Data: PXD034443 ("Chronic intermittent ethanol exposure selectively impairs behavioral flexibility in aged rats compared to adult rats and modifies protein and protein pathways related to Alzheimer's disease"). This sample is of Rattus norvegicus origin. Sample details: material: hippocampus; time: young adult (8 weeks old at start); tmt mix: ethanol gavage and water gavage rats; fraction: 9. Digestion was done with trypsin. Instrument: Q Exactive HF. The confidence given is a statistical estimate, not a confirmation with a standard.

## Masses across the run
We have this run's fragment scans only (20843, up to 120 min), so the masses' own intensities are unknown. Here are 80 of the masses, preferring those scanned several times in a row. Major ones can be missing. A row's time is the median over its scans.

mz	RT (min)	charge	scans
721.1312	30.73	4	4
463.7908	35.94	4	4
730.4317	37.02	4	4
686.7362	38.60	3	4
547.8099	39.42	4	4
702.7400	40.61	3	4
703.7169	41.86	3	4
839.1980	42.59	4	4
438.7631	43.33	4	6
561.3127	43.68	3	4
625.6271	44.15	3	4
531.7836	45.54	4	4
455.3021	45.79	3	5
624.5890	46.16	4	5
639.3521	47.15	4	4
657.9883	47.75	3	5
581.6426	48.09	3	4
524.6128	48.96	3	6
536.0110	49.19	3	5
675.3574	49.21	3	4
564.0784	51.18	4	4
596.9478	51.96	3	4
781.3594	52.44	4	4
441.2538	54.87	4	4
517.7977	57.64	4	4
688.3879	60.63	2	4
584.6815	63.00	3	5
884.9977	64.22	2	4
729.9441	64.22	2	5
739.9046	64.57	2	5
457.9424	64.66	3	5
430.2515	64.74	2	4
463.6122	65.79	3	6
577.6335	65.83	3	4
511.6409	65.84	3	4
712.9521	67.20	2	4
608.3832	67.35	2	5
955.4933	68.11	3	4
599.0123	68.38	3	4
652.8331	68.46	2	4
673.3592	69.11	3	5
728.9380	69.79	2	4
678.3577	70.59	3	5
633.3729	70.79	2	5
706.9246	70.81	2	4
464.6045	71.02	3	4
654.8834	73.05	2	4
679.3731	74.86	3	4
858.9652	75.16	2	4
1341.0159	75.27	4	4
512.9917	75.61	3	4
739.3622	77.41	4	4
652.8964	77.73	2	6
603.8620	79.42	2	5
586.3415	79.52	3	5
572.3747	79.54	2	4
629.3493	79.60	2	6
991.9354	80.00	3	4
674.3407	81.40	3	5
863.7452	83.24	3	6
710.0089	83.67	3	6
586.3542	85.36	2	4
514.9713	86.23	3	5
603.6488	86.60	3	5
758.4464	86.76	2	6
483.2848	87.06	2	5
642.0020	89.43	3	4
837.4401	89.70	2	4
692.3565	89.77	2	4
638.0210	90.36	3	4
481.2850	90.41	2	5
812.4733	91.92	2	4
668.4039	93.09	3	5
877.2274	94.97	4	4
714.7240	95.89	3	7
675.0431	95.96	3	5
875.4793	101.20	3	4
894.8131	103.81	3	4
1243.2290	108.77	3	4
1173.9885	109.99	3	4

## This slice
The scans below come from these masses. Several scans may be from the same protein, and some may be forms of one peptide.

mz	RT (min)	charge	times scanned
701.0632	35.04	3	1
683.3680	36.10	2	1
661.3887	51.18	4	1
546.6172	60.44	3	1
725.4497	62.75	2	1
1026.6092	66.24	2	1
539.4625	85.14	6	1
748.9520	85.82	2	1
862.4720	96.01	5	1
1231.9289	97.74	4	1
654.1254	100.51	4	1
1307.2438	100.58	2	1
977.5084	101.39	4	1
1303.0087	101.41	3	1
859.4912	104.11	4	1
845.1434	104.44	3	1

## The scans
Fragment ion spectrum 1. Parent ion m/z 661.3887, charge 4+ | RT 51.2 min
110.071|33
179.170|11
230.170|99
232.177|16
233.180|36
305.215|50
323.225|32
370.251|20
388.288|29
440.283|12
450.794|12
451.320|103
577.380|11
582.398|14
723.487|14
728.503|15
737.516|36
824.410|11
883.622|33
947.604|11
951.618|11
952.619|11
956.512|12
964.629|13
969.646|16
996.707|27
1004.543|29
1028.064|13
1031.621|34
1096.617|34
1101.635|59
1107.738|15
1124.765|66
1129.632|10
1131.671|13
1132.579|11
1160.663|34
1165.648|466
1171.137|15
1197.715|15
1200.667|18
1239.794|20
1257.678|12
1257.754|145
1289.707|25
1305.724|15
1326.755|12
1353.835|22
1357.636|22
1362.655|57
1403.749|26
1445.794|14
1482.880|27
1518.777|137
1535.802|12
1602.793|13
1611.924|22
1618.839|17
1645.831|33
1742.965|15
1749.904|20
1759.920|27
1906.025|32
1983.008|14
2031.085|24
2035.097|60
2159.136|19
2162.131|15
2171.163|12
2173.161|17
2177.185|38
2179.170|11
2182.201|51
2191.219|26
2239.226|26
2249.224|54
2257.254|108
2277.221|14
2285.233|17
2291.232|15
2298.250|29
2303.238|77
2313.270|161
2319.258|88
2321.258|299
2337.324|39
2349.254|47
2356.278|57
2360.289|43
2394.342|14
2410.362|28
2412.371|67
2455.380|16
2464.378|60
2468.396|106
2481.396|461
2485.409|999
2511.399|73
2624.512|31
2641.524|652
Marked peaks: 451.320 = y1 +K[TMTpro], 883.622 = y2 +K[TMTpro], 996.707 = y3 +L, 1124.765 = y4 +Q, 1239.794 = y5 +D, 1353.835 = y6 +N, 1482.880 = y7 +E, 1611.924 = y8 +E, 1742.965 = y9 +M, 1906.025 = y10 +Y, 737.516 = b1 +[TMTpro]-K[TMTpro], 450.794 = b2 2+ +Y, 1031.621 = b3 +M, 1160.663 = b4 +E, 1289.707 = b5 +E, 1403.749 = b6 +N, 1518.777 = b7 +D, 1759.920 = b9 +QL, 1096.617 = b10 2+ +K[TMTpro], 1107.738 = y4-NH3, 305.215 = cleaved tag
Putative peptide: [TMTpro]-K[TMTpro]YMEENDQLK[TMTpro]K[TMTpro] - 90%
Protein: B-cell receptor-associated protein (Bcap31, A0A0G2JXK2)

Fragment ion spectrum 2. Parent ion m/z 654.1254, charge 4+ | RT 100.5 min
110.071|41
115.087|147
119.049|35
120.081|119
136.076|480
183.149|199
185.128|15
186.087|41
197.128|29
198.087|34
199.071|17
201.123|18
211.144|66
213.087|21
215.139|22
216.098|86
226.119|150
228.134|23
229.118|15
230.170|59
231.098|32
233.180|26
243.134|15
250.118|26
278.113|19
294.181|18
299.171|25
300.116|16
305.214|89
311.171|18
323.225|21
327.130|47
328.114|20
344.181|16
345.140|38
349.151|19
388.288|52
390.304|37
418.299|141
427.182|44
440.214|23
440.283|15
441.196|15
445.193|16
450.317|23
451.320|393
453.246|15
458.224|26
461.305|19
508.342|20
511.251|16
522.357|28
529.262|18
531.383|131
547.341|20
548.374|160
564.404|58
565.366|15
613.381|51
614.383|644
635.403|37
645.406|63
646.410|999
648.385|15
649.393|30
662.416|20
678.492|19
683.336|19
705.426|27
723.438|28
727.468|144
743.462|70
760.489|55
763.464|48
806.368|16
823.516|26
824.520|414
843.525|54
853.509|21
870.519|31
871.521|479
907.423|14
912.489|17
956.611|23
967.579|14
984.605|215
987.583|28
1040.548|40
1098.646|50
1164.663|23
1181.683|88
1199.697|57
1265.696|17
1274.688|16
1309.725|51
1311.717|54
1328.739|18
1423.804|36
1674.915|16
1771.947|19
Marked peaks: 451.320 = y1 +K[TMTpro], 614.383 = y2 +Y, 727.468 = y3 +I, 824.520 = y4 +P, 987.583 = y5 +Y, 418.299 = b1 +[TMTpro]-L, 531.383 = b2 +L, 646.410 = b3 +D, 743.462 = b4 +P, 871.521 = b5 +Q, 984.605 = b6 +I, 1098.646 = b7 +N, 1199.697 = b8 +T, 1328.739 = b9 +E, 853.509 = b5-H2O, 967.579 = b6-NH3, 1181.683 = b8-H2O, 1311.717 = b9-NH3, 1423.804 = b10-H2O, 1771.947 = b13-H2O, 390.304 = a1, 843.525 = a5, 956.611 = a6, 183.149 = int(PI-CO), 185.128 = int(IA), 186.087 = int(AN), 198.087 = int(NT-H2O), 201.123 = int(LD-CO), 211.144 = int(PI), 213.087 = int(DP), 215.139 = int(EI-CO), 216.098 = int(NT), 226.119 = int(PQ), 228.134 = int(IN), 229.118 = int(LD), 231.098 = int(TE), 243.134 = int(EI), 250.118 = int(NY-CO), 278.113 = int(NY), 299.171 = int(IAN), 327.130 = int(NTE-H2O), 344.181 = int(TEI), 345.140 = int(NTE), 349.151 = int(ANY), 453.246 = int(PQIN), 458.224 = int(INTE), 683.336 = int(PQINTE), 136.076 = imm(Y), 305.214 = cleaved tag
Putative peptide: [TMTpro]-LLDPQINTEIANYPIYK[TMTpro] - 99%
Protein: RAB GTPase activating protein 1 (Rabgap1, D3ZX42)

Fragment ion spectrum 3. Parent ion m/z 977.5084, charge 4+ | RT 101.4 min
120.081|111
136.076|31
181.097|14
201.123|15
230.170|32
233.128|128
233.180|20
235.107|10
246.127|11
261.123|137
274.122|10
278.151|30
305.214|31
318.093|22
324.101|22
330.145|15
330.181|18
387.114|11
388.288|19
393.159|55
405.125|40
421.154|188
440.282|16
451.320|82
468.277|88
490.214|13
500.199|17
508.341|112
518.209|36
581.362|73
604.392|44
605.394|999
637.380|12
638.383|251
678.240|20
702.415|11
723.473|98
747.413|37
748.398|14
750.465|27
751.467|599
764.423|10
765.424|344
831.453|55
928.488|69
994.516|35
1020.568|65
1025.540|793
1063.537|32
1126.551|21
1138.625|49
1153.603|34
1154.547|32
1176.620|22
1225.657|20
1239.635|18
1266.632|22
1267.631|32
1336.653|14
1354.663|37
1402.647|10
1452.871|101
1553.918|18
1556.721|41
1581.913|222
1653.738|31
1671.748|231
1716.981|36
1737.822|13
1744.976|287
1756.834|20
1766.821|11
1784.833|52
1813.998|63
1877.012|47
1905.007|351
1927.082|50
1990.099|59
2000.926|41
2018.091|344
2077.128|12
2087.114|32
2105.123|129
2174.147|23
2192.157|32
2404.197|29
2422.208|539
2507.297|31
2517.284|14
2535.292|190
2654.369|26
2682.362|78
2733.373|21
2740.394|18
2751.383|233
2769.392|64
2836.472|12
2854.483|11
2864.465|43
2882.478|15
Marked peaks: 451.320 = y1 +K[TMTpro], 508.341 = y2 +G, 605.394 = y3 +P, 765.424 = y4 +C[Carbamidomethyl], 928.488 = y5 +Y, 1025.540 = y6 +P, 1138.625 = y7 +L, 1225.657 = y8 +S, 468.277 = b1 +[TMTpro]-Y, 581.362 = b2 +L, 638.383 = b3 +G, 751.467 = b4 +I, 1020.568 = b7 +PGD, 1452.871 = b8 +K[TMTpro], 1581.913 = b9 +E, 1744.976 = b10 +Y, 1905.007 = b11 +C[Carbamidomethyl], 2018.091 = b12 +I, 2105.123 = b13 +S, 2192.157 = b14 +S, 2422.208 = b16 +DD, 2535.292 = b17 +L, 2682.362 = b18 +F, 2769.392 = b19 +S, 2882.478 = b20 +L, 747.413 = y4-H2O, 748.398 = y4-NH3, 1154.547 = y17-H2O 2+, 2087.114 = b13-H2O, 2174.147 = b14-H2O, 2404.197 = b16-H2O, 2517.284 = b17-H2O, 2751.383 = b19-H2O, 2864.465 = b20-H2O, 440.282 = a1, 723.473 = a4, 1553.918 = a9, 1716.981 = a10, 1877.012 = a11, 1990.099 = a12, 2077.128 = a13, 2507.297 = a17, 2654.369 = a18, 2854.483 = a20, 201.123 = int(IS), 233.128 = int(PY-CO), 235.107 = int(FS), 246.127 = int(C[Carbamidomethyl]I-CO), 261.123 = int(PY), 274.122 = int(C[Carbamidomethyl]I), 318.093 = int(SDD), 324.101 = int(YC[Carbamidomethyl]), 405.125 = int(SSDD), 421.154 = int(PYC[Carbamidomethyl]), 518.209 = int(PYC[Carbamidomethyl]P), 702.415 = int(PGDK[TMTpro]), 831.453 = int(PGDK[TMTpro]E), 994.516 = int(PGDK[TMTpro]EY), 120.081 = imm(F), 136.076 = imm(Y), 305.214 = cleaved tag
Putative peptide: [TMTpro]-YLGIPGDK[TMTpro]EYC[Carbamidomethyl]ISSDDLFSLPYC[Carbamidomethyl]PGK[TMTpro] - 99%
Protein: Thioredoxin reductase 1, cytoplasmic (Txnrd1, O89049)

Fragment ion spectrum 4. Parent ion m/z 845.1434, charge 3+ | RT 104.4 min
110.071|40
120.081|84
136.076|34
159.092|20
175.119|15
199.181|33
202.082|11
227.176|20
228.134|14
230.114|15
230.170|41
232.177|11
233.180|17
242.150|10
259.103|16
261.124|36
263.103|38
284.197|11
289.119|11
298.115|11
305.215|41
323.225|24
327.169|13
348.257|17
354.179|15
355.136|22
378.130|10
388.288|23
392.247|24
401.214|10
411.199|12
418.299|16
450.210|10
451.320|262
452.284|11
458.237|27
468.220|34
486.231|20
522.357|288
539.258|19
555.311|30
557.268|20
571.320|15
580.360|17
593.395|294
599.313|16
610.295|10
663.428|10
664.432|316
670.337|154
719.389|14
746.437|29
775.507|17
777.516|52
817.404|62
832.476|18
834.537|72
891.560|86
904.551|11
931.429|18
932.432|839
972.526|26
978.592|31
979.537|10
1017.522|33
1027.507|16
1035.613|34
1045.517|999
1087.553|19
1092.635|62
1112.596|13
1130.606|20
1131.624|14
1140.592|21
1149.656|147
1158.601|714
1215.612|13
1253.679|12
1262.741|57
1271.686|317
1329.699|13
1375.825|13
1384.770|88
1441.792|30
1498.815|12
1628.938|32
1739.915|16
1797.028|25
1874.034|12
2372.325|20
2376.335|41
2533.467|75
Marked peaks: 451.320 = y1 +K[TMTpro], 522.357 = y2 +A, 593.395 = y3 +A, 664.432 = y4 +A, 777.516 = y5 +L, 834.537 = y6 +G, 891.560 = y7 +G, 978.592 = y8 +S, 1035.613 = y9 +G, 1092.635 = y10 +G, 1149.656 = y11 +G, 1262.741 = y12 +I, 1375.825 = y13 +I, 392.247 = b1 +[TMTpro]-S, 555.311 = b2 +Y, 670.337 = b3 +D, 817.404 = b4 +F, 932.432 = b5 +D, 1045.517 = b6 +L, 1158.601 = b7 +I, 1271.686 = b8 +I, 1384.770 = b9 +I, 1441.792 = b10 +G, 1498.815 = b11 +G, 1027.507 = b6-H2O, 1140.592 = b7-H2O, 1253.679 = b8-H2O, 1017.522 = a6, 1130.606 = a7, 199.181 = int(LI-CO), 202.082 = int(GGS), 227.176 = int(LI), 228.134 = int(IGG), 242.150 = int(GLA), 259.103 = int(GGGS), 263.103 = int(DF), 284.197 = int(IIG), 378.130 = int(DFD), 120.081 = imm(F), 136.076 = imm(Y), 305.215 = cleaved tag
Putative peptide: [TMTpro]-SYDFDLIIIGGGSGGLAAAK[TMTpro] - 99%
Protein: Thioredoxin reductase 1, cytoplasmic (Txnrd1, O89049)

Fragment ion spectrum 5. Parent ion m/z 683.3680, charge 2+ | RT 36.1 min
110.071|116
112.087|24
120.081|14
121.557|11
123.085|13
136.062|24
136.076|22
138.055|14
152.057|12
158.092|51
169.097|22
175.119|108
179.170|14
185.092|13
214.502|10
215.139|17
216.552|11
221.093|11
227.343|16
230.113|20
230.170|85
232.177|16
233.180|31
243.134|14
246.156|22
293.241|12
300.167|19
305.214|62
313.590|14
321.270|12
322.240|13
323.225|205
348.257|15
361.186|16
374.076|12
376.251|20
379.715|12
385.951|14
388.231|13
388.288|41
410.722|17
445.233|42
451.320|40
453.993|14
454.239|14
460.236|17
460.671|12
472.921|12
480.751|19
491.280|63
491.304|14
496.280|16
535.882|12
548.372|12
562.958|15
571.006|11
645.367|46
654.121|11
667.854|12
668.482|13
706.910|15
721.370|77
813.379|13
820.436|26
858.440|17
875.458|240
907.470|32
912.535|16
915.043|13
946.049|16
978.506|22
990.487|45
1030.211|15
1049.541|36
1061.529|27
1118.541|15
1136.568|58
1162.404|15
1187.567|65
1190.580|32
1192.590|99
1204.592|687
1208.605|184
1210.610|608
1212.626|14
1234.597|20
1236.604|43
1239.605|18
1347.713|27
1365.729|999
Marked peaks: 175.119 = y1 +R, 246.156 = y2 +A, 388.231 = y4 +AA, 645.367 = y7 +VSA, 875.458 = y9 +TE, 990.487 = y10 +D, 376.251 = b1 +[TMTpro]-A, 491.280 = b2 +D, 721.370 = b4 +TE, 820.436 = b5 +V, 907.470 = b6 +S, 978.506 = b7 +A, 1049.541 = b8 +A, 158.092 = y1-NH3, 300.167 = y3-NH3, 858.440 = y9-NH3, 348.257 = a1, 1365.729 = parent, 112.087 = imm(R-NH3), 305.214 = cleaved tag
Putative peptide: [TMTpro]-ADTEVSAAAAR - 99%
Protein: Melanoma-associated antigen D1 (Maged1, Q9ES73)

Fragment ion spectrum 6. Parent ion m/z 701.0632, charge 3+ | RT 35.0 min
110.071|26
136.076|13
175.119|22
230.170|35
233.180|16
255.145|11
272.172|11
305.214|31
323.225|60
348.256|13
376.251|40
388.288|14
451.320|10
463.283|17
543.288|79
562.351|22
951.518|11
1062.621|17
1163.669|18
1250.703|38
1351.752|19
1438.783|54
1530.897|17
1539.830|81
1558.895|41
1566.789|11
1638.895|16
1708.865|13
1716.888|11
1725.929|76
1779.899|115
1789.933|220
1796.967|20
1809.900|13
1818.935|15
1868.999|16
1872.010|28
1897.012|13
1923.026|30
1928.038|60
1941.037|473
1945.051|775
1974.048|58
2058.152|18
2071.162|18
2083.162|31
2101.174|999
Marked peaks: 175.119 = y1 +R, 272.172 = y2 +P, 543.288 = y5 +PSS, 1062.621 = y7 +SK[TMTpro], 1163.669 = y8 +T, 1250.703 = y9 +S, 1351.752 = y10 +T, 1438.783 = y11 +S, 1539.830 = y12 +T, 1638.895 = y13 +V, 1725.929 = y14 +S, 376.251 = b1 +[TMTpro]-A, 463.283 = b2 +S, 562.351 = b3 +V, 1558.895 = b10, 255.145 = y2-NH3, 348.256 = a1, 1530.897 = a10, 2101.174 = parent, 305.214 = cleaved tag
Putative peptide: [TMTpro]-ASVTSTSTSK[TMTpro]PSSPR - 99%
Protein: ubiquitinyl hydrolase 1 (Usp31, D3ZU27)

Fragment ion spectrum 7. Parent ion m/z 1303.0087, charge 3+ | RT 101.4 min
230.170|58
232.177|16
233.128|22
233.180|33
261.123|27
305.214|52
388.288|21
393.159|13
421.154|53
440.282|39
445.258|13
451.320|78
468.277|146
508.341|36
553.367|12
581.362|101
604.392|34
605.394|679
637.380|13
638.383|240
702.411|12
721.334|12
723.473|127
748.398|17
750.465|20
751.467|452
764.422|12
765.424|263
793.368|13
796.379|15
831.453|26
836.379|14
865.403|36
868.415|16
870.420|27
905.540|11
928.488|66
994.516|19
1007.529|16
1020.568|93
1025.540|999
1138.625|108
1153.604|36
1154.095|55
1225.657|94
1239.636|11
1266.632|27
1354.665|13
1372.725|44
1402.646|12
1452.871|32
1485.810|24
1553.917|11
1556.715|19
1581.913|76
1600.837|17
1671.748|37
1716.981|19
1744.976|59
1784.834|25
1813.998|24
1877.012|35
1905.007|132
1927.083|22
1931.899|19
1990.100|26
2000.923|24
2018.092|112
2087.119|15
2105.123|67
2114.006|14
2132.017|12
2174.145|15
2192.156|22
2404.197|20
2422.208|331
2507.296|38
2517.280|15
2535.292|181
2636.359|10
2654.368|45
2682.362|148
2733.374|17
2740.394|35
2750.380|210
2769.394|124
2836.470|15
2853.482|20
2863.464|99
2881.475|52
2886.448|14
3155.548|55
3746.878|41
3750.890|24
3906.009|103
The same neutral mass as scan 3, at another charge and at about the same time. The peaks in common include that scan's y1, y2, y3, y4, y5, y6, y7 and y8.
Marked peaks: 451.320 = y1 +K[TMTpro], 508.341 = y2 +G, 605.394 = y3 +P, 765.424 = y4 +C[Carbamidomethyl], 928.488 = y5 +Y, 1025.540 = y6 +P, 1138.625 = y7 +L, 1225.657 = y8 +S, 1372.725 = y9 +F, 1485.810 = y10 +L, 1600.837 = y11 +D, 468.277 = b1 +[TMTpro]-Y, 581.362 = b2 +L, 638.383 = b3 +G, 751.467 = b4 +I, 905.540 = b6 +PG, 1020.568 = b7 +D, 1452.871 = b8 +K[TMTpro], 1581.913 = b9 +E, 1744.976 = b10 +Y, 1905.007 = b11 +C[Carbamidomethyl], 2018.092 = b12 +I, 2105.123 = b13 +S, 2192.156 = b14 +S, 1154.095 = b15 2+ +D, 2422.208 = b16 +D, 2535.292 = b17 +L, 2682.362 = b18 +F, 2769.394 = b19 +S, 748.398 = y4-NH3, 2087.119 = b13-H2O, 2174.145 = b14-H2O, 2404.197 = b16-H2O, 2517.280 = b17-H2O, 440.282 = a1, 553.367 = a2, 723.473 = a4, 1553.917 = a9, 1716.981 = a10, 1877.012 = a11, 1990.100 = a12, 2507.296 = a17, 2654.368 = a18, 233.128 = int(PY-CO), 261.123 = int(PY), 421.154 = int(PYC[Carbamidomethyl]), 702.411 = int(PGDK[TMTpro]), 831.453 = int(PGDK[TMTpro]E), 994.516 = int(PGDK[TMTpro]EY), 305.214 = cleaved tag
Putative peptide: [TMTpro]-YLGIPGDK[TMTpro]EYC[Carbamidomethyl]ISSDDLFSLPYC[Carbamidomethyl]PGK[TMTpro] - 99%
Protein: Thioredoxin reductase 1, cytoplasmic (Txnrd1, O89049)

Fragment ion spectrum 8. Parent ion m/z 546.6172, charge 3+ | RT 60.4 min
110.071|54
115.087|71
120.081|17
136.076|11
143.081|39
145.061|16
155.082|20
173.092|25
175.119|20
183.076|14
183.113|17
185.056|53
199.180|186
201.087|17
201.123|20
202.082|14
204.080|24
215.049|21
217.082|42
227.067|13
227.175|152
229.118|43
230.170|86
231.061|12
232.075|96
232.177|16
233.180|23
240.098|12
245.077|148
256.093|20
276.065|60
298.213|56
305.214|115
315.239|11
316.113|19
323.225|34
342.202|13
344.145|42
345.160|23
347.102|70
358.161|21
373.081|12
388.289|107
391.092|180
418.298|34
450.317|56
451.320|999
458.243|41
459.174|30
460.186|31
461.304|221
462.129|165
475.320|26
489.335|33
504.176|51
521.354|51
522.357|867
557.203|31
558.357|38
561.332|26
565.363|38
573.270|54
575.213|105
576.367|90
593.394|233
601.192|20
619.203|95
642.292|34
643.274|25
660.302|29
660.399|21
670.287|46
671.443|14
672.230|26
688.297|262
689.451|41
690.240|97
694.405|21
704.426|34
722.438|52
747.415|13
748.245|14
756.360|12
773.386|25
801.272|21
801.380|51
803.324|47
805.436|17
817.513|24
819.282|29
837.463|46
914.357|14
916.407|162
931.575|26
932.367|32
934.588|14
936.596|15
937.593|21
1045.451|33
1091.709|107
Marked peaks: 451.320 = y1 +K[TMTpro], 522.357 = y2 +A, 593.394 = y3 +A, 722.438 = y4 +E, 837.463 = y5 +D, 227.175 = b2 +IL, 298.213 = b3 +A, 458.243 = b4 +C[Carbamidomethyl], 573.270 = b5 +D, 688.297 = b6 +D, 801.380 = b7 +L, 916.407 = b8 +D, 1045.451 = b9 +E, 576.367 = y3-NH3, 704.426 = y4-H2O, 670.287 = b6-H2O, 199.180 = a2, 660.302 = a6, 773.386 = a7, 115.087 = int(AA-CO), 143.081 = int(AA), 173.092 = int(EA-CO), 183.076 = int(EA-H2O), 201.087 = int(EA), 201.123 = int(DL-CO), 204.080 = int(AC[Carbamidomethyl]-CO), 217.082 = int(DE-CO), 227.067 = int(DE-H2O), 229.118 = int(DL), 231.061 = int(DD), 232.075 = int(AC[Carbamidomethyl]), 245.077 = int(DE), 276.065 = int(C[Carbamidomethyl]D), 316.113 = int(DEA), 344.145 = int(DDL), 345.160 = int(LAC[Carbamidomethyl]), 347.102 = int(AC[Carbamidomethyl]D), 358.161 = int(LDE), 391.092 = int(C[Carbamidomethyl]DD), 459.174 = int(DDLD), 460.186 = int(LAC[Carbamidomethyl]D), 462.129 = int(AC[Carbamidomethyl]DD), 504.176 = int(C[Carbamidomethyl]DDL), 305.214 = cleaved tag
Putative peptide: ILAC[Carbamidomethyl]DDLDEAAK[TMTpro] - 99%
Protein: Succinate--CoA ligase [ADP-forming] subunit beta, mitochondrial (Sucla2, F1LM47)

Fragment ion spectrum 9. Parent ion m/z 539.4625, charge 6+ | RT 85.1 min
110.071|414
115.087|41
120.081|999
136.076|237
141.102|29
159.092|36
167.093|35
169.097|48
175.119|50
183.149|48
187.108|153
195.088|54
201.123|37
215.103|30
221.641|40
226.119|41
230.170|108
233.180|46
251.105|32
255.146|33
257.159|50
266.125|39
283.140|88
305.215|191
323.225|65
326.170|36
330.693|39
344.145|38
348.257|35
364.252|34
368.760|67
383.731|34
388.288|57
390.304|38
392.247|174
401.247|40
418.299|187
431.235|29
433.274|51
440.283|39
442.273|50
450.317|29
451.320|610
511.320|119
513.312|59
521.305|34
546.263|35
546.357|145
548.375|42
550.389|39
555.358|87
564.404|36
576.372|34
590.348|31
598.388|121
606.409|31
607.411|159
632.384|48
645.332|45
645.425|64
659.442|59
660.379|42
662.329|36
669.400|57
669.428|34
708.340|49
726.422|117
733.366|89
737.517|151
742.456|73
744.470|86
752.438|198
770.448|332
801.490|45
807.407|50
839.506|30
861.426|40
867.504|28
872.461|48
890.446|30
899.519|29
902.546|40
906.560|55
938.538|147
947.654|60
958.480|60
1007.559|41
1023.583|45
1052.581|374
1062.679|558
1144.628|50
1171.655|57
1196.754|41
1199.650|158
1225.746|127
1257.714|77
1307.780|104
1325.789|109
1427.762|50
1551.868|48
Marked peaks: 451.320 = y1 +K[TMTpro], 598.388 = y2 +F, 669.428 = y3 +A, 899.519 = y5 +TE, 418.299 = b1 +[TMTpro]-L, 555.358 = b2 +H, 669.400 = b4 +GG, 770.448 = b5 +T, 867.504 = b6 +P, 938.538 = b7 +A, 1052.581 = b8 +N, 1199.650 = b9 +F, 1427.762 = b11 +LD, 752.438 = b5-H2O, 390.304 = a1, 742.456 = a5, 839.506 = a6, 1171.655 = a9, 141.102 = int(PA-CO), 167.093 = int(HG-CO), 169.097 = int(PA), 187.108 = int(DV-CO), 195.088 = int(HG), 201.123 = int(TV), 215.103 = int(DV), 266.125 = int(HQ), 283.140 = int(PAN), 110.071 = imm(H), 120.081 = imm(F), 305.215 = cleaved tag
Putative peptide: [TMTpro]-LHGGTPANFLDVGGGATVHQVTEAFK[TMTpro] - 99%
Protein: Succinate--CoA ligase [ADP-forming] subunit beta, mitochondrial (Sucla2, F1LM47)
Looks chimeric with: [TMTpro]-QVIVNLVDQAGR, charge 3, m/z 539.32; its peaks: 175.119 = y1, 431.235 = y4, 546.263 = y5, 645.332 = y6, 645.425 = b3, 872.461 = y8

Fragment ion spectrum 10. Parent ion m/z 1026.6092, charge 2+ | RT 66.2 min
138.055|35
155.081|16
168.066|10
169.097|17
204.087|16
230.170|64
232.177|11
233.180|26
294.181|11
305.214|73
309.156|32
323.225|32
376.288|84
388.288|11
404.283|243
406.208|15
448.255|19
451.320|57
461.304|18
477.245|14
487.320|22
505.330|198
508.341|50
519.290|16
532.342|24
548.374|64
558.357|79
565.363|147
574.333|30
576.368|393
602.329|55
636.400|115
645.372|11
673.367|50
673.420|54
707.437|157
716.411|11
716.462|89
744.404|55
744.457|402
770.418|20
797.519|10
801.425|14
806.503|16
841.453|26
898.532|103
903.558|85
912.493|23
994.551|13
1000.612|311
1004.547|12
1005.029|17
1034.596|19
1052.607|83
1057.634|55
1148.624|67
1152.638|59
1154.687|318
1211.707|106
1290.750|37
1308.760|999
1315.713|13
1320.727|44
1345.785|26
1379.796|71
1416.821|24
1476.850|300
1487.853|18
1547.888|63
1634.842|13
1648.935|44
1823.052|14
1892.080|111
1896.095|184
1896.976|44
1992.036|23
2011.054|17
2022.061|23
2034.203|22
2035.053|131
Marked peaks: 451.320 = y1 +K[TMTpro], 508.341 = y2 +G, 565.363 = y3 +G, 636.400 = y4 +A, 707.437 = y5 +A, 806.503 = y6 +V, 903.558 = y7 +P, 1000.612 = y8 +P, 1057.634 = y9 +G, 1154.687 = y10 +P, 1211.707 = y11 +G, 1308.760 = y12 +P, 1379.796 = y13 +A, 1476.850 = y14 +P, 1547.888 = y15 +A, 1648.935 = y16 +T, 404.283 = b1 +[TMTpro]-V, 505.330 = b2 +T, 576.368 = b3 +A, 673.420 = b4 +P, 744.457 = b5 +A, 898.532 = b7 +PG, 1052.607 = b9 +PG, 1345.785 = b12 +PPV, 1416.821 = b13 +A, 1487.853 = b14 +A, 487.320 = b2-H2O, 558.357 = b3-H2O, 1034.596 = b9-H2O, 376.288 = a1, 548.374 = a3, 716.462 = a5, 155.081 = int(PG), 169.097 = int(AP), 294.181 = int(PPV), 309.156 = int(PGPG), 406.208 = int(PGPGP), 448.255 = int(PGPPV), 477.245 = int(PAPGPG), 519.290 = int(PGPPVA), 305.214 = cleaved tag
Putative peptide: [TMTpro]-VTAPAPGPGPPVAAGGK[TMTpro] - 99%
Protein: ubiquitinyl hydrolase 1 (Usp31, D3ZU27)

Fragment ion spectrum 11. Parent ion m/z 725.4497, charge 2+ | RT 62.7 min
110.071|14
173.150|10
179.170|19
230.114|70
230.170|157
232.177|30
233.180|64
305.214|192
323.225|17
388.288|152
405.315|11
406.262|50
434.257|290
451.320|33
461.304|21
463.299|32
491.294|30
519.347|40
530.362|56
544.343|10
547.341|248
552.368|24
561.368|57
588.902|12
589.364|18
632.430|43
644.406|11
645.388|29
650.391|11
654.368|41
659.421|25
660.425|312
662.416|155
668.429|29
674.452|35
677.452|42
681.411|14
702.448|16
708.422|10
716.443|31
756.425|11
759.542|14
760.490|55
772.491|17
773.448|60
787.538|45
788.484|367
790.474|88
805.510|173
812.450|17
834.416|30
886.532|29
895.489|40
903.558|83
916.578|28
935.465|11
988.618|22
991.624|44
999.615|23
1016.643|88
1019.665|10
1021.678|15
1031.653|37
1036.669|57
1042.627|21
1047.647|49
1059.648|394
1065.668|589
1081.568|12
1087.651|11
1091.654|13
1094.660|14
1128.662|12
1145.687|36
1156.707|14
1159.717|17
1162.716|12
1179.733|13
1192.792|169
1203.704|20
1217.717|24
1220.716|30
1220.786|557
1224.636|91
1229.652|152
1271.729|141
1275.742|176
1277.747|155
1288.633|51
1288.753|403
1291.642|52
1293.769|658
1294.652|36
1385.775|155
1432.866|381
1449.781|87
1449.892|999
Marked peaks: 230.114 = y2 +PN, 662.416 = y3 +K[TMTpro], 790.474 = y4 +Q, 903.558 = y5 +L, 1016.643 = y6 +L, 434.257 = b1 +[TMTpro]-E, 547.341 = b2 +L, 660.425 = b3 +L, 788.484 = b4 +Q, 1220.786 = b5 +K[TMTpro], 659.421 = b6 2+ +P, 644.406 = y3-H2O, 645.388 = y3-NH3, 773.448 = y4-NH3, 886.532 = y5-NH3, 999.615 = y6-NH3, 406.262 = a1, 519.347 = a2, 632.430 = a3, 760.490 = a4, 1192.792 = a5, 716.443 = parent-H2O 2+, 1449.892 = parent, 674.452 = int(LQK[TMTpro]), 787.538 = int(LLQK[TMTpro]), 305.214 = cleaved tag
Putative peptide: [TMTpro]-ELLQK[TMTpro]PN - 99%
Protein: Metabotropic glutamate receptor 3 (Grm3, P31422)

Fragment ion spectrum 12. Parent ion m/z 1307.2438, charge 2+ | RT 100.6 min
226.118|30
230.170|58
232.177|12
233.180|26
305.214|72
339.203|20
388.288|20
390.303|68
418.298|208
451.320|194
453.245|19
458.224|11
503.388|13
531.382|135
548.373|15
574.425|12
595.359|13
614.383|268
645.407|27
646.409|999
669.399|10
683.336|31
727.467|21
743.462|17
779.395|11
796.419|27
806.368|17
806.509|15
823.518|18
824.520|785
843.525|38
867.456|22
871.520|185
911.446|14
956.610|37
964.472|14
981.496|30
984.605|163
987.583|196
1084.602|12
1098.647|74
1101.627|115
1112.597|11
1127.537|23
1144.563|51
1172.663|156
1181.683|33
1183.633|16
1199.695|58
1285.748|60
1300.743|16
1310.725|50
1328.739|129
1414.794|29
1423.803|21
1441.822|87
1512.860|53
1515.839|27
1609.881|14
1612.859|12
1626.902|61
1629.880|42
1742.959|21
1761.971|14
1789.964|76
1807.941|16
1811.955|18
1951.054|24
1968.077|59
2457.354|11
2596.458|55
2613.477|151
The same neutral mass as scan 2, at another charge and at about the same time. Shared peaks include that scan's b7, b8, b9, y1, y2, y3, y4 and y5.
Marked peaks: 451.320 = y1 +K[TMTpro], 614.383 = y2 +Y, 727.467 = y3 +I, 824.520 = y4 +P, 987.583 = y5 +Y, 1101.627 = y6 +N, 1172.663 = y7 +A, 1285.748 = y8 +I, 1414.794 = y9 +E, 1515.839 = y10 +T, 1629.880 = y11 +N, 1742.959 = y12 +I, 1968.077 = y14 +PQ, 418.298 = b1 +[TMTpro]-L, 531.382 = b2 +L, 646.409 = b3 +D, 743.462 = b4 +P, 871.520 = b5 +Q, 984.605 = b6 +I, 1098.647 = b7 +N, 1199.695 = b8 +T, 1328.739 = b9 +E, 1441.822 = b10 +I, 1512.860 = b11 +A, 1626.902 = b12 +N, 1789.964 = b13 +Y, 806.509 = y4-H2O, 1084.602 = y6-NH3, 1612.859 = y11-NH3, 1951.054 = y14-NH3, 1181.683 = b8-H2O, 1310.725 = b9-H2O, 1423.803 = b10-H2O, 1609.881 = b12-NH3, 390.303 = a1, 503.388 = a2, 843.525 = a5, 956.610 = a6, 1300.743 = a9, 1761.971 = a13, 2613.477 = parent, 226.118 = int(PQ), 339.203 = int(PQI), 453.245 = int(PQIN), 458.224 = int(INTE), 683.336 = int(PQINTE), 305.214 = cleaved tag
Putative peptide: [TMTpro]-LLDPQINTEIANYPIYK[TMTpro] - 99%
Protein: RAB GTPase activating protein 1 (Rabgap1, D3ZX42)

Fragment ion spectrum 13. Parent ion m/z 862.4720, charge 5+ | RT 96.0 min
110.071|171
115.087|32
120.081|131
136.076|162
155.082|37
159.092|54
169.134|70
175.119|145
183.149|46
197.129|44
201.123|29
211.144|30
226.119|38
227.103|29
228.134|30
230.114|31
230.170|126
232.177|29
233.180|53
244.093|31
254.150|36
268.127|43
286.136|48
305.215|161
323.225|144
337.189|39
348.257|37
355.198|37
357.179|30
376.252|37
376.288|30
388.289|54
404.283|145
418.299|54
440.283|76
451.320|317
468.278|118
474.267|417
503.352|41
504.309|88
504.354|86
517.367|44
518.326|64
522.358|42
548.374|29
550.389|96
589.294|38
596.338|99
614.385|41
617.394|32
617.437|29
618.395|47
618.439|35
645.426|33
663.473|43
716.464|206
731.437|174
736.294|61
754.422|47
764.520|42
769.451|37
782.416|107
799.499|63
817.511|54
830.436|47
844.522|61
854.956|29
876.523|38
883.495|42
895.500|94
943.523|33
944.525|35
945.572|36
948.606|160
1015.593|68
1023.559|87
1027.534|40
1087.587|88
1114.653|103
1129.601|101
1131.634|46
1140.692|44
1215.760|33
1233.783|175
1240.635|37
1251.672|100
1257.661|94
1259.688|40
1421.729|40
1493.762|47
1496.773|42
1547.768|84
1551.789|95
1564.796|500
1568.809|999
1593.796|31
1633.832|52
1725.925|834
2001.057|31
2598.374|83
Marked peaks: -
Putative peptide: unidentified

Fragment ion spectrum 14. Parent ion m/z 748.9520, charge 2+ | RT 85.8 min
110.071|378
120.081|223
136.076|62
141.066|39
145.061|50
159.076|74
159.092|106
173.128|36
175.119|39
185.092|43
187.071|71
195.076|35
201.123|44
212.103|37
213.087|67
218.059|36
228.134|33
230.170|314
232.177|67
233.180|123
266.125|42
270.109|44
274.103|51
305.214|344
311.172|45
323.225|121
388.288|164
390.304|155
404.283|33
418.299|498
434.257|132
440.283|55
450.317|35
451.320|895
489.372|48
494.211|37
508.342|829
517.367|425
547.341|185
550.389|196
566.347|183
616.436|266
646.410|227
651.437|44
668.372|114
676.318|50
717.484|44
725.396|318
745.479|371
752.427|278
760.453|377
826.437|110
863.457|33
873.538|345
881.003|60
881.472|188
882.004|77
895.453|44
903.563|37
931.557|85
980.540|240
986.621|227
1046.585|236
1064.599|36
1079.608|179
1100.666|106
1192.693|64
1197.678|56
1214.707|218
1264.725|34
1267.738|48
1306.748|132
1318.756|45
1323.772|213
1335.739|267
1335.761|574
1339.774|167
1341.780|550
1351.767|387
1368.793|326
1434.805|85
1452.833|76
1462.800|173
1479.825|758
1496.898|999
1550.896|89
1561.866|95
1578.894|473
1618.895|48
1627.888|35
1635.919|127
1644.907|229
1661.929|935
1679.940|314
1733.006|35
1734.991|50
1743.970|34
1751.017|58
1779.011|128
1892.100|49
Marked peaks: 451.320 = y1 +K[TMTpro], 566.347 = y2 +D, 752.427 = y3 +W, 881.472 = y4 +E, 980.540 = y5 +V, 1079.608 = y6 +V, 418.299 = b1 +[TMTpro]-L, 517.367 = b2 +V, 616.436 = b3 +V, 745.479 = b4 +E, 931.557 = b5 +W, 1046.585 = b6 +D, 863.457 = y4-H2O, 390.304 = a1, 489.372 = a2, 717.484 = a4, 903.563 = a5, 1496.898 = parent, 159.092 = imm(W), 305.214 = cleaved tag
Putative peptide: [TMTpro]-LVVEWDK[TMTpro] - 99%
Protein: ubiquitinyl hydrolase 1 (Usp31, D3ZU27)

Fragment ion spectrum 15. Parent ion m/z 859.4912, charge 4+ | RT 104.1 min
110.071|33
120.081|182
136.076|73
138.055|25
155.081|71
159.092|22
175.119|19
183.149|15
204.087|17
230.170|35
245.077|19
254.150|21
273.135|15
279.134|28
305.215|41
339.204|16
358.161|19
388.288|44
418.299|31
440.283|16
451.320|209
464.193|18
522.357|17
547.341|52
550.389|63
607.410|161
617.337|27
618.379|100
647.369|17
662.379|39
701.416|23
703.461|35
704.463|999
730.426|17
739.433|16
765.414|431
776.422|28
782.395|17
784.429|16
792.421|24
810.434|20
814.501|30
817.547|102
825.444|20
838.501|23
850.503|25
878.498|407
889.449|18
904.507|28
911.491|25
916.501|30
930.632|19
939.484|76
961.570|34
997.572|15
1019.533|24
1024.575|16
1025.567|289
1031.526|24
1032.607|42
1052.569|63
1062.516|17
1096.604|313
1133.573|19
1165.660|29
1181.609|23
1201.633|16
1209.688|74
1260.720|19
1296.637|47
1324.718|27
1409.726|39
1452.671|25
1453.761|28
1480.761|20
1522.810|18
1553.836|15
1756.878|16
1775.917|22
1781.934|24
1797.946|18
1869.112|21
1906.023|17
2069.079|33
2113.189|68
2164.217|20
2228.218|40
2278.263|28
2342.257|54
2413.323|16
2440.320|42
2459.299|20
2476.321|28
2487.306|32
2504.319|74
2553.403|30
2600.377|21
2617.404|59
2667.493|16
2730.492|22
Marked peaks: 451.320 = y1 +K[TMTpro], 550.389 = y2 +V, 607.410 = y3 +G, 704.463 = y4 +P, 817.547 = y5 +L, 930.632 = y6 +L, 1869.112 = y11, 418.299 = b1 +[TMTpro]-L, 547.341 = b2 +E, 618.379 = b3 +A, 765.414 = b4 +M[Oxidation], 878.498 = b5 +L, 1025.567 = b6 +F, 1096.604 = b7 +A, 1209.688 = b8 +I, 1324.718 = b9 +D, 1453.761 = b10 +E, 2113.189 = b13 +INK[TMTpro], 2228.218 = b14 +D, 2342.257 = b15 +N, 701.416 = b4-CH4SO, 814.501 = b5-CH4SO, 961.570 = b6-CH4SO, 1032.607 = b7-CH4SO, 1260.720 = b9-CH4SO, 2164.217 = b14-CH4SO, 2278.263 = b15-CH4SO, 2487.306 = b16-H2O, 2600.377 = b17-H2O, 2667.493 = b18-CH4SO, 850.503 = a5, 997.572 = a6, 155.081 = int(PG), 245.077 = int(DE), 254.150 = int(PGV), 358.161 = int(IDE), 662.379 = int(NK[TMTpro]D), 776.422 = int(NK[TMTpro]DN), 825.444 = int(K[TMTpro]DNY), 120.081 = imm(F), 136.076 = imm(Y), 305.215 = cleaved tag
Putative peptide: [TMTpro]-LEAM[Oxidation]LFAIDEINK[TMTpro]DNYLLPGVK[TMTpro] - 99%
Protein: Metabotropic glutamate receptor 3 (Grm3, P31422)

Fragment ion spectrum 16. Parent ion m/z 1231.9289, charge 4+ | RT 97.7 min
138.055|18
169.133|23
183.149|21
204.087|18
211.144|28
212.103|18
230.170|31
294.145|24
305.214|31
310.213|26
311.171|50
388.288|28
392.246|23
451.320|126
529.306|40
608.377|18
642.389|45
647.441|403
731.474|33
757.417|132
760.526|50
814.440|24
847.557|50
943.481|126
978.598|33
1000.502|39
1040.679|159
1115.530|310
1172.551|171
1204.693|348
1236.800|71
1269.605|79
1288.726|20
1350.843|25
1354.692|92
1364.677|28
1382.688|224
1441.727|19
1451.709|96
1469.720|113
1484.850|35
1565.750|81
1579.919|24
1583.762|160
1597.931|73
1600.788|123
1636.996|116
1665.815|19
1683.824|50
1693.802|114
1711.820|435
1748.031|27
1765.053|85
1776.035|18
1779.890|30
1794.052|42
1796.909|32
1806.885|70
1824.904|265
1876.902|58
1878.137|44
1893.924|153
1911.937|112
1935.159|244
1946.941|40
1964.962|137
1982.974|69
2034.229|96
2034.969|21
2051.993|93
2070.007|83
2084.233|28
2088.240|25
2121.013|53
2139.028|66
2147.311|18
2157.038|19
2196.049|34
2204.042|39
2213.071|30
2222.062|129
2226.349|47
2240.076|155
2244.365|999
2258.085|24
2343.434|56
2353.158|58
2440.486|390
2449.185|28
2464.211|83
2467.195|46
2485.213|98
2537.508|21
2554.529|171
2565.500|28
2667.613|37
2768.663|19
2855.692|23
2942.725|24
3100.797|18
Marked peaks: 451.320 = y1 +K[TMTpro], 647.441 = y3 +PV, 760.526 = y4 +L, 847.557 = y5 +S, 978.598 = y6 +M, 1204.693 = y8 +PE, 1636.996 = y9 +K[TMTpro], 1765.053 = y10 +Q, 1878.137 = y11 +L, 1935.159 = y12 +G, 2034.229 = y13 +V, 2147.311 = y14 +L, 2244.365 = y15 +P, 2343.434 = y16 +V, 2440.486 = y17 +P, 2554.529 = y18 +N, 2667.613 = y19 +I, 2768.663 = y20 +T, 2855.692 = y21 +S, 2942.725 = y22 +S, 3100.797 = y24 +SA, 392.246 = b1 +[TMTpro]-S, 529.306 = b2 +H, 642.389 = b3 +L, 757.417 = b4 +D, 814.440 = b5 +G, 943.481 = b6 +E, 1000.502 = b7 +G, 1115.530 = b8 +D, 1172.551 = b9 +G, 1269.605 = b10 +P, 1382.688 = b11 +L, 1469.720 = b12 +S, 1583.762 = b13 +N, 1711.820 = b14 +Q, 1824.904 = b15 +L, 1911.937 = b16 +S, 1982.974 = b17 +A, 2070.007 = b18 +S, 2157.038 = b19 +S, 2258.085 = b20 +T, 2485.213 = b22 +IN, 1748.031 = y10-NH3, 2226.349 = y15-H2O, 2537.508 = y18-NH3, 1364.677 = b11-H2O, 1451.709 = b12-H2O, 1565.750 = b13-H2O, 1693.802 = b14-H2O, 1806.885 = b15-H2O, 1893.924 = b16-H2O, 1964.962 = b17-H2O, 2051.993 = b18-H2O, 2139.028 = b19-H2O, 2240.076 = b20-H2O, 2353.158 = b21-H2O, 2467.195 = b22-H2O, 1354.692 = a11, 1441.727 = a12, 1683.824 = a14, 1796.909 = a15, 183.149 = int(PL-CO), 211.144 = int(PL), 212.103 = int(NP), 310.213 = int(VPL), 311.171 = int(NPV), 608.377 = int(PLVGLQ), 731.474 = int(GLQK[TMTpro]), 305.214 = cleaved tag
Putative peptide: [TMTpro]-SHLDGEGDGPLSNQLSASSTINPVPLVGLQK[TMTpro]PEMSLPVK[TMTpro] - 99%
Protein: RAB GTPase activating protein 1 (Rabgap1, D3ZX42)

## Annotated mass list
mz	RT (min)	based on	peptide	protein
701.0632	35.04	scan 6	[TMTpro]-ASVTSTSTSK[TMTpro]PSSPR	Usp31
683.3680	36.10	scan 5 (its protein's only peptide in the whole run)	[TMTpro]-ADTEVSAAAAR	Maged1 (rests on one peptide)
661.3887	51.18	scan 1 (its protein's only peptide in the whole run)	[TMTpro]-K[TMTpro]YMEENDQLK[TMTpro]K[TMTpro]	Bcap31 (rests on one peptide)
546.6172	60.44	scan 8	ILAC[Carbamidomethyl]DDLDEAAK[TMTpro]	Sucla2
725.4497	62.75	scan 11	[TMTpro]-ELLQK[TMTpro]PN	Grm3
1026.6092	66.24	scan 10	[TMTpro]-VTAPAPGPGPPVAAGGK[TMTpro]	Usp31
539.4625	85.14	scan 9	[TMTpro]-LHGGTPANFLDVGGGATVHQVTEAFK[TMTpro]	Sucla2
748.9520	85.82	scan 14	[TMTpro]-LVVEWDK[TMTpro]	Usp31
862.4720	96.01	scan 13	unassigned	-
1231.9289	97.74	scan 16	[TMTpro]-SHLDGEGDGPLSNQLSASSTINPVPLVGLQK[TMTpro]PEMSLPVK[TMTpro]	Rabgap1
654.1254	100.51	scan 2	[TMTpro]-LLDPQINTEIANYPIYK[TMTpro]	Rabgap1
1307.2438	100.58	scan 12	[TMTpro]-LLDPQINTEIANYPIYK[TMTpro]	Rabgap1
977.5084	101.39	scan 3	[TMTpro]-YLGIPGDK[TMTpro]EYC[Carbamidomethyl]ISSDDLFSLPYC[Carbamidomethyl]PGK[TMTpro]	Txnrd1
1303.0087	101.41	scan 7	[TMTpro]-YLGIPGDK[TMTpro]EYC[Carbamidomethyl]ISSDDLFSLPYC[Carbamidomethyl]PGK[TMTpro]	Txnrd1
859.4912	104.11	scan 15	[TMTpro]-LEAM[Oxidation]LFAIDEINK[TMTpro]DNYLLPGVK[TMTpro]	Grm3
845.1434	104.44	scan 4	[TMTpro]-SYDFDLIIIGGGSGGLAAAK[TMTpro]	Txnrd1

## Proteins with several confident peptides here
- Scans 2, 12 and 16: 2 peptides of RAB GTPase activating protein 1 (Rabgap1, D3ZX42). These scans cover residues 82-120 and 194-210 of its 1065 residues.
- Scans 3, 4 and 7: 2 peptides of Thioredoxin reductase 1, cytoplasmic (Txnrd1, O89049). These scans cover residues 10-29 and 167-192 of its 499 residues.
- Scans 6, 10 and 14: 3 peptides of ubiquitinyl hydrolase 1 (Usp31, D3ZU27). These scans cover residues 4-20, 552-558 and 1163-1177 of its 1349 residues.
- Scans 8 and 9: 2 peptides of Succinate--CoA ligase [ADP-forming] subunit beta, mitochondrial (Sucla2, F1LM47). These scans cover residues 322-347 and 412-423 of its 448 residues.
- Scans 11 and 15: 2 peptides of Metabotropic glutamate receptor 3 (Grm3, P31422). These scans cover residues 69-90 and 262-268 of its 879 residues.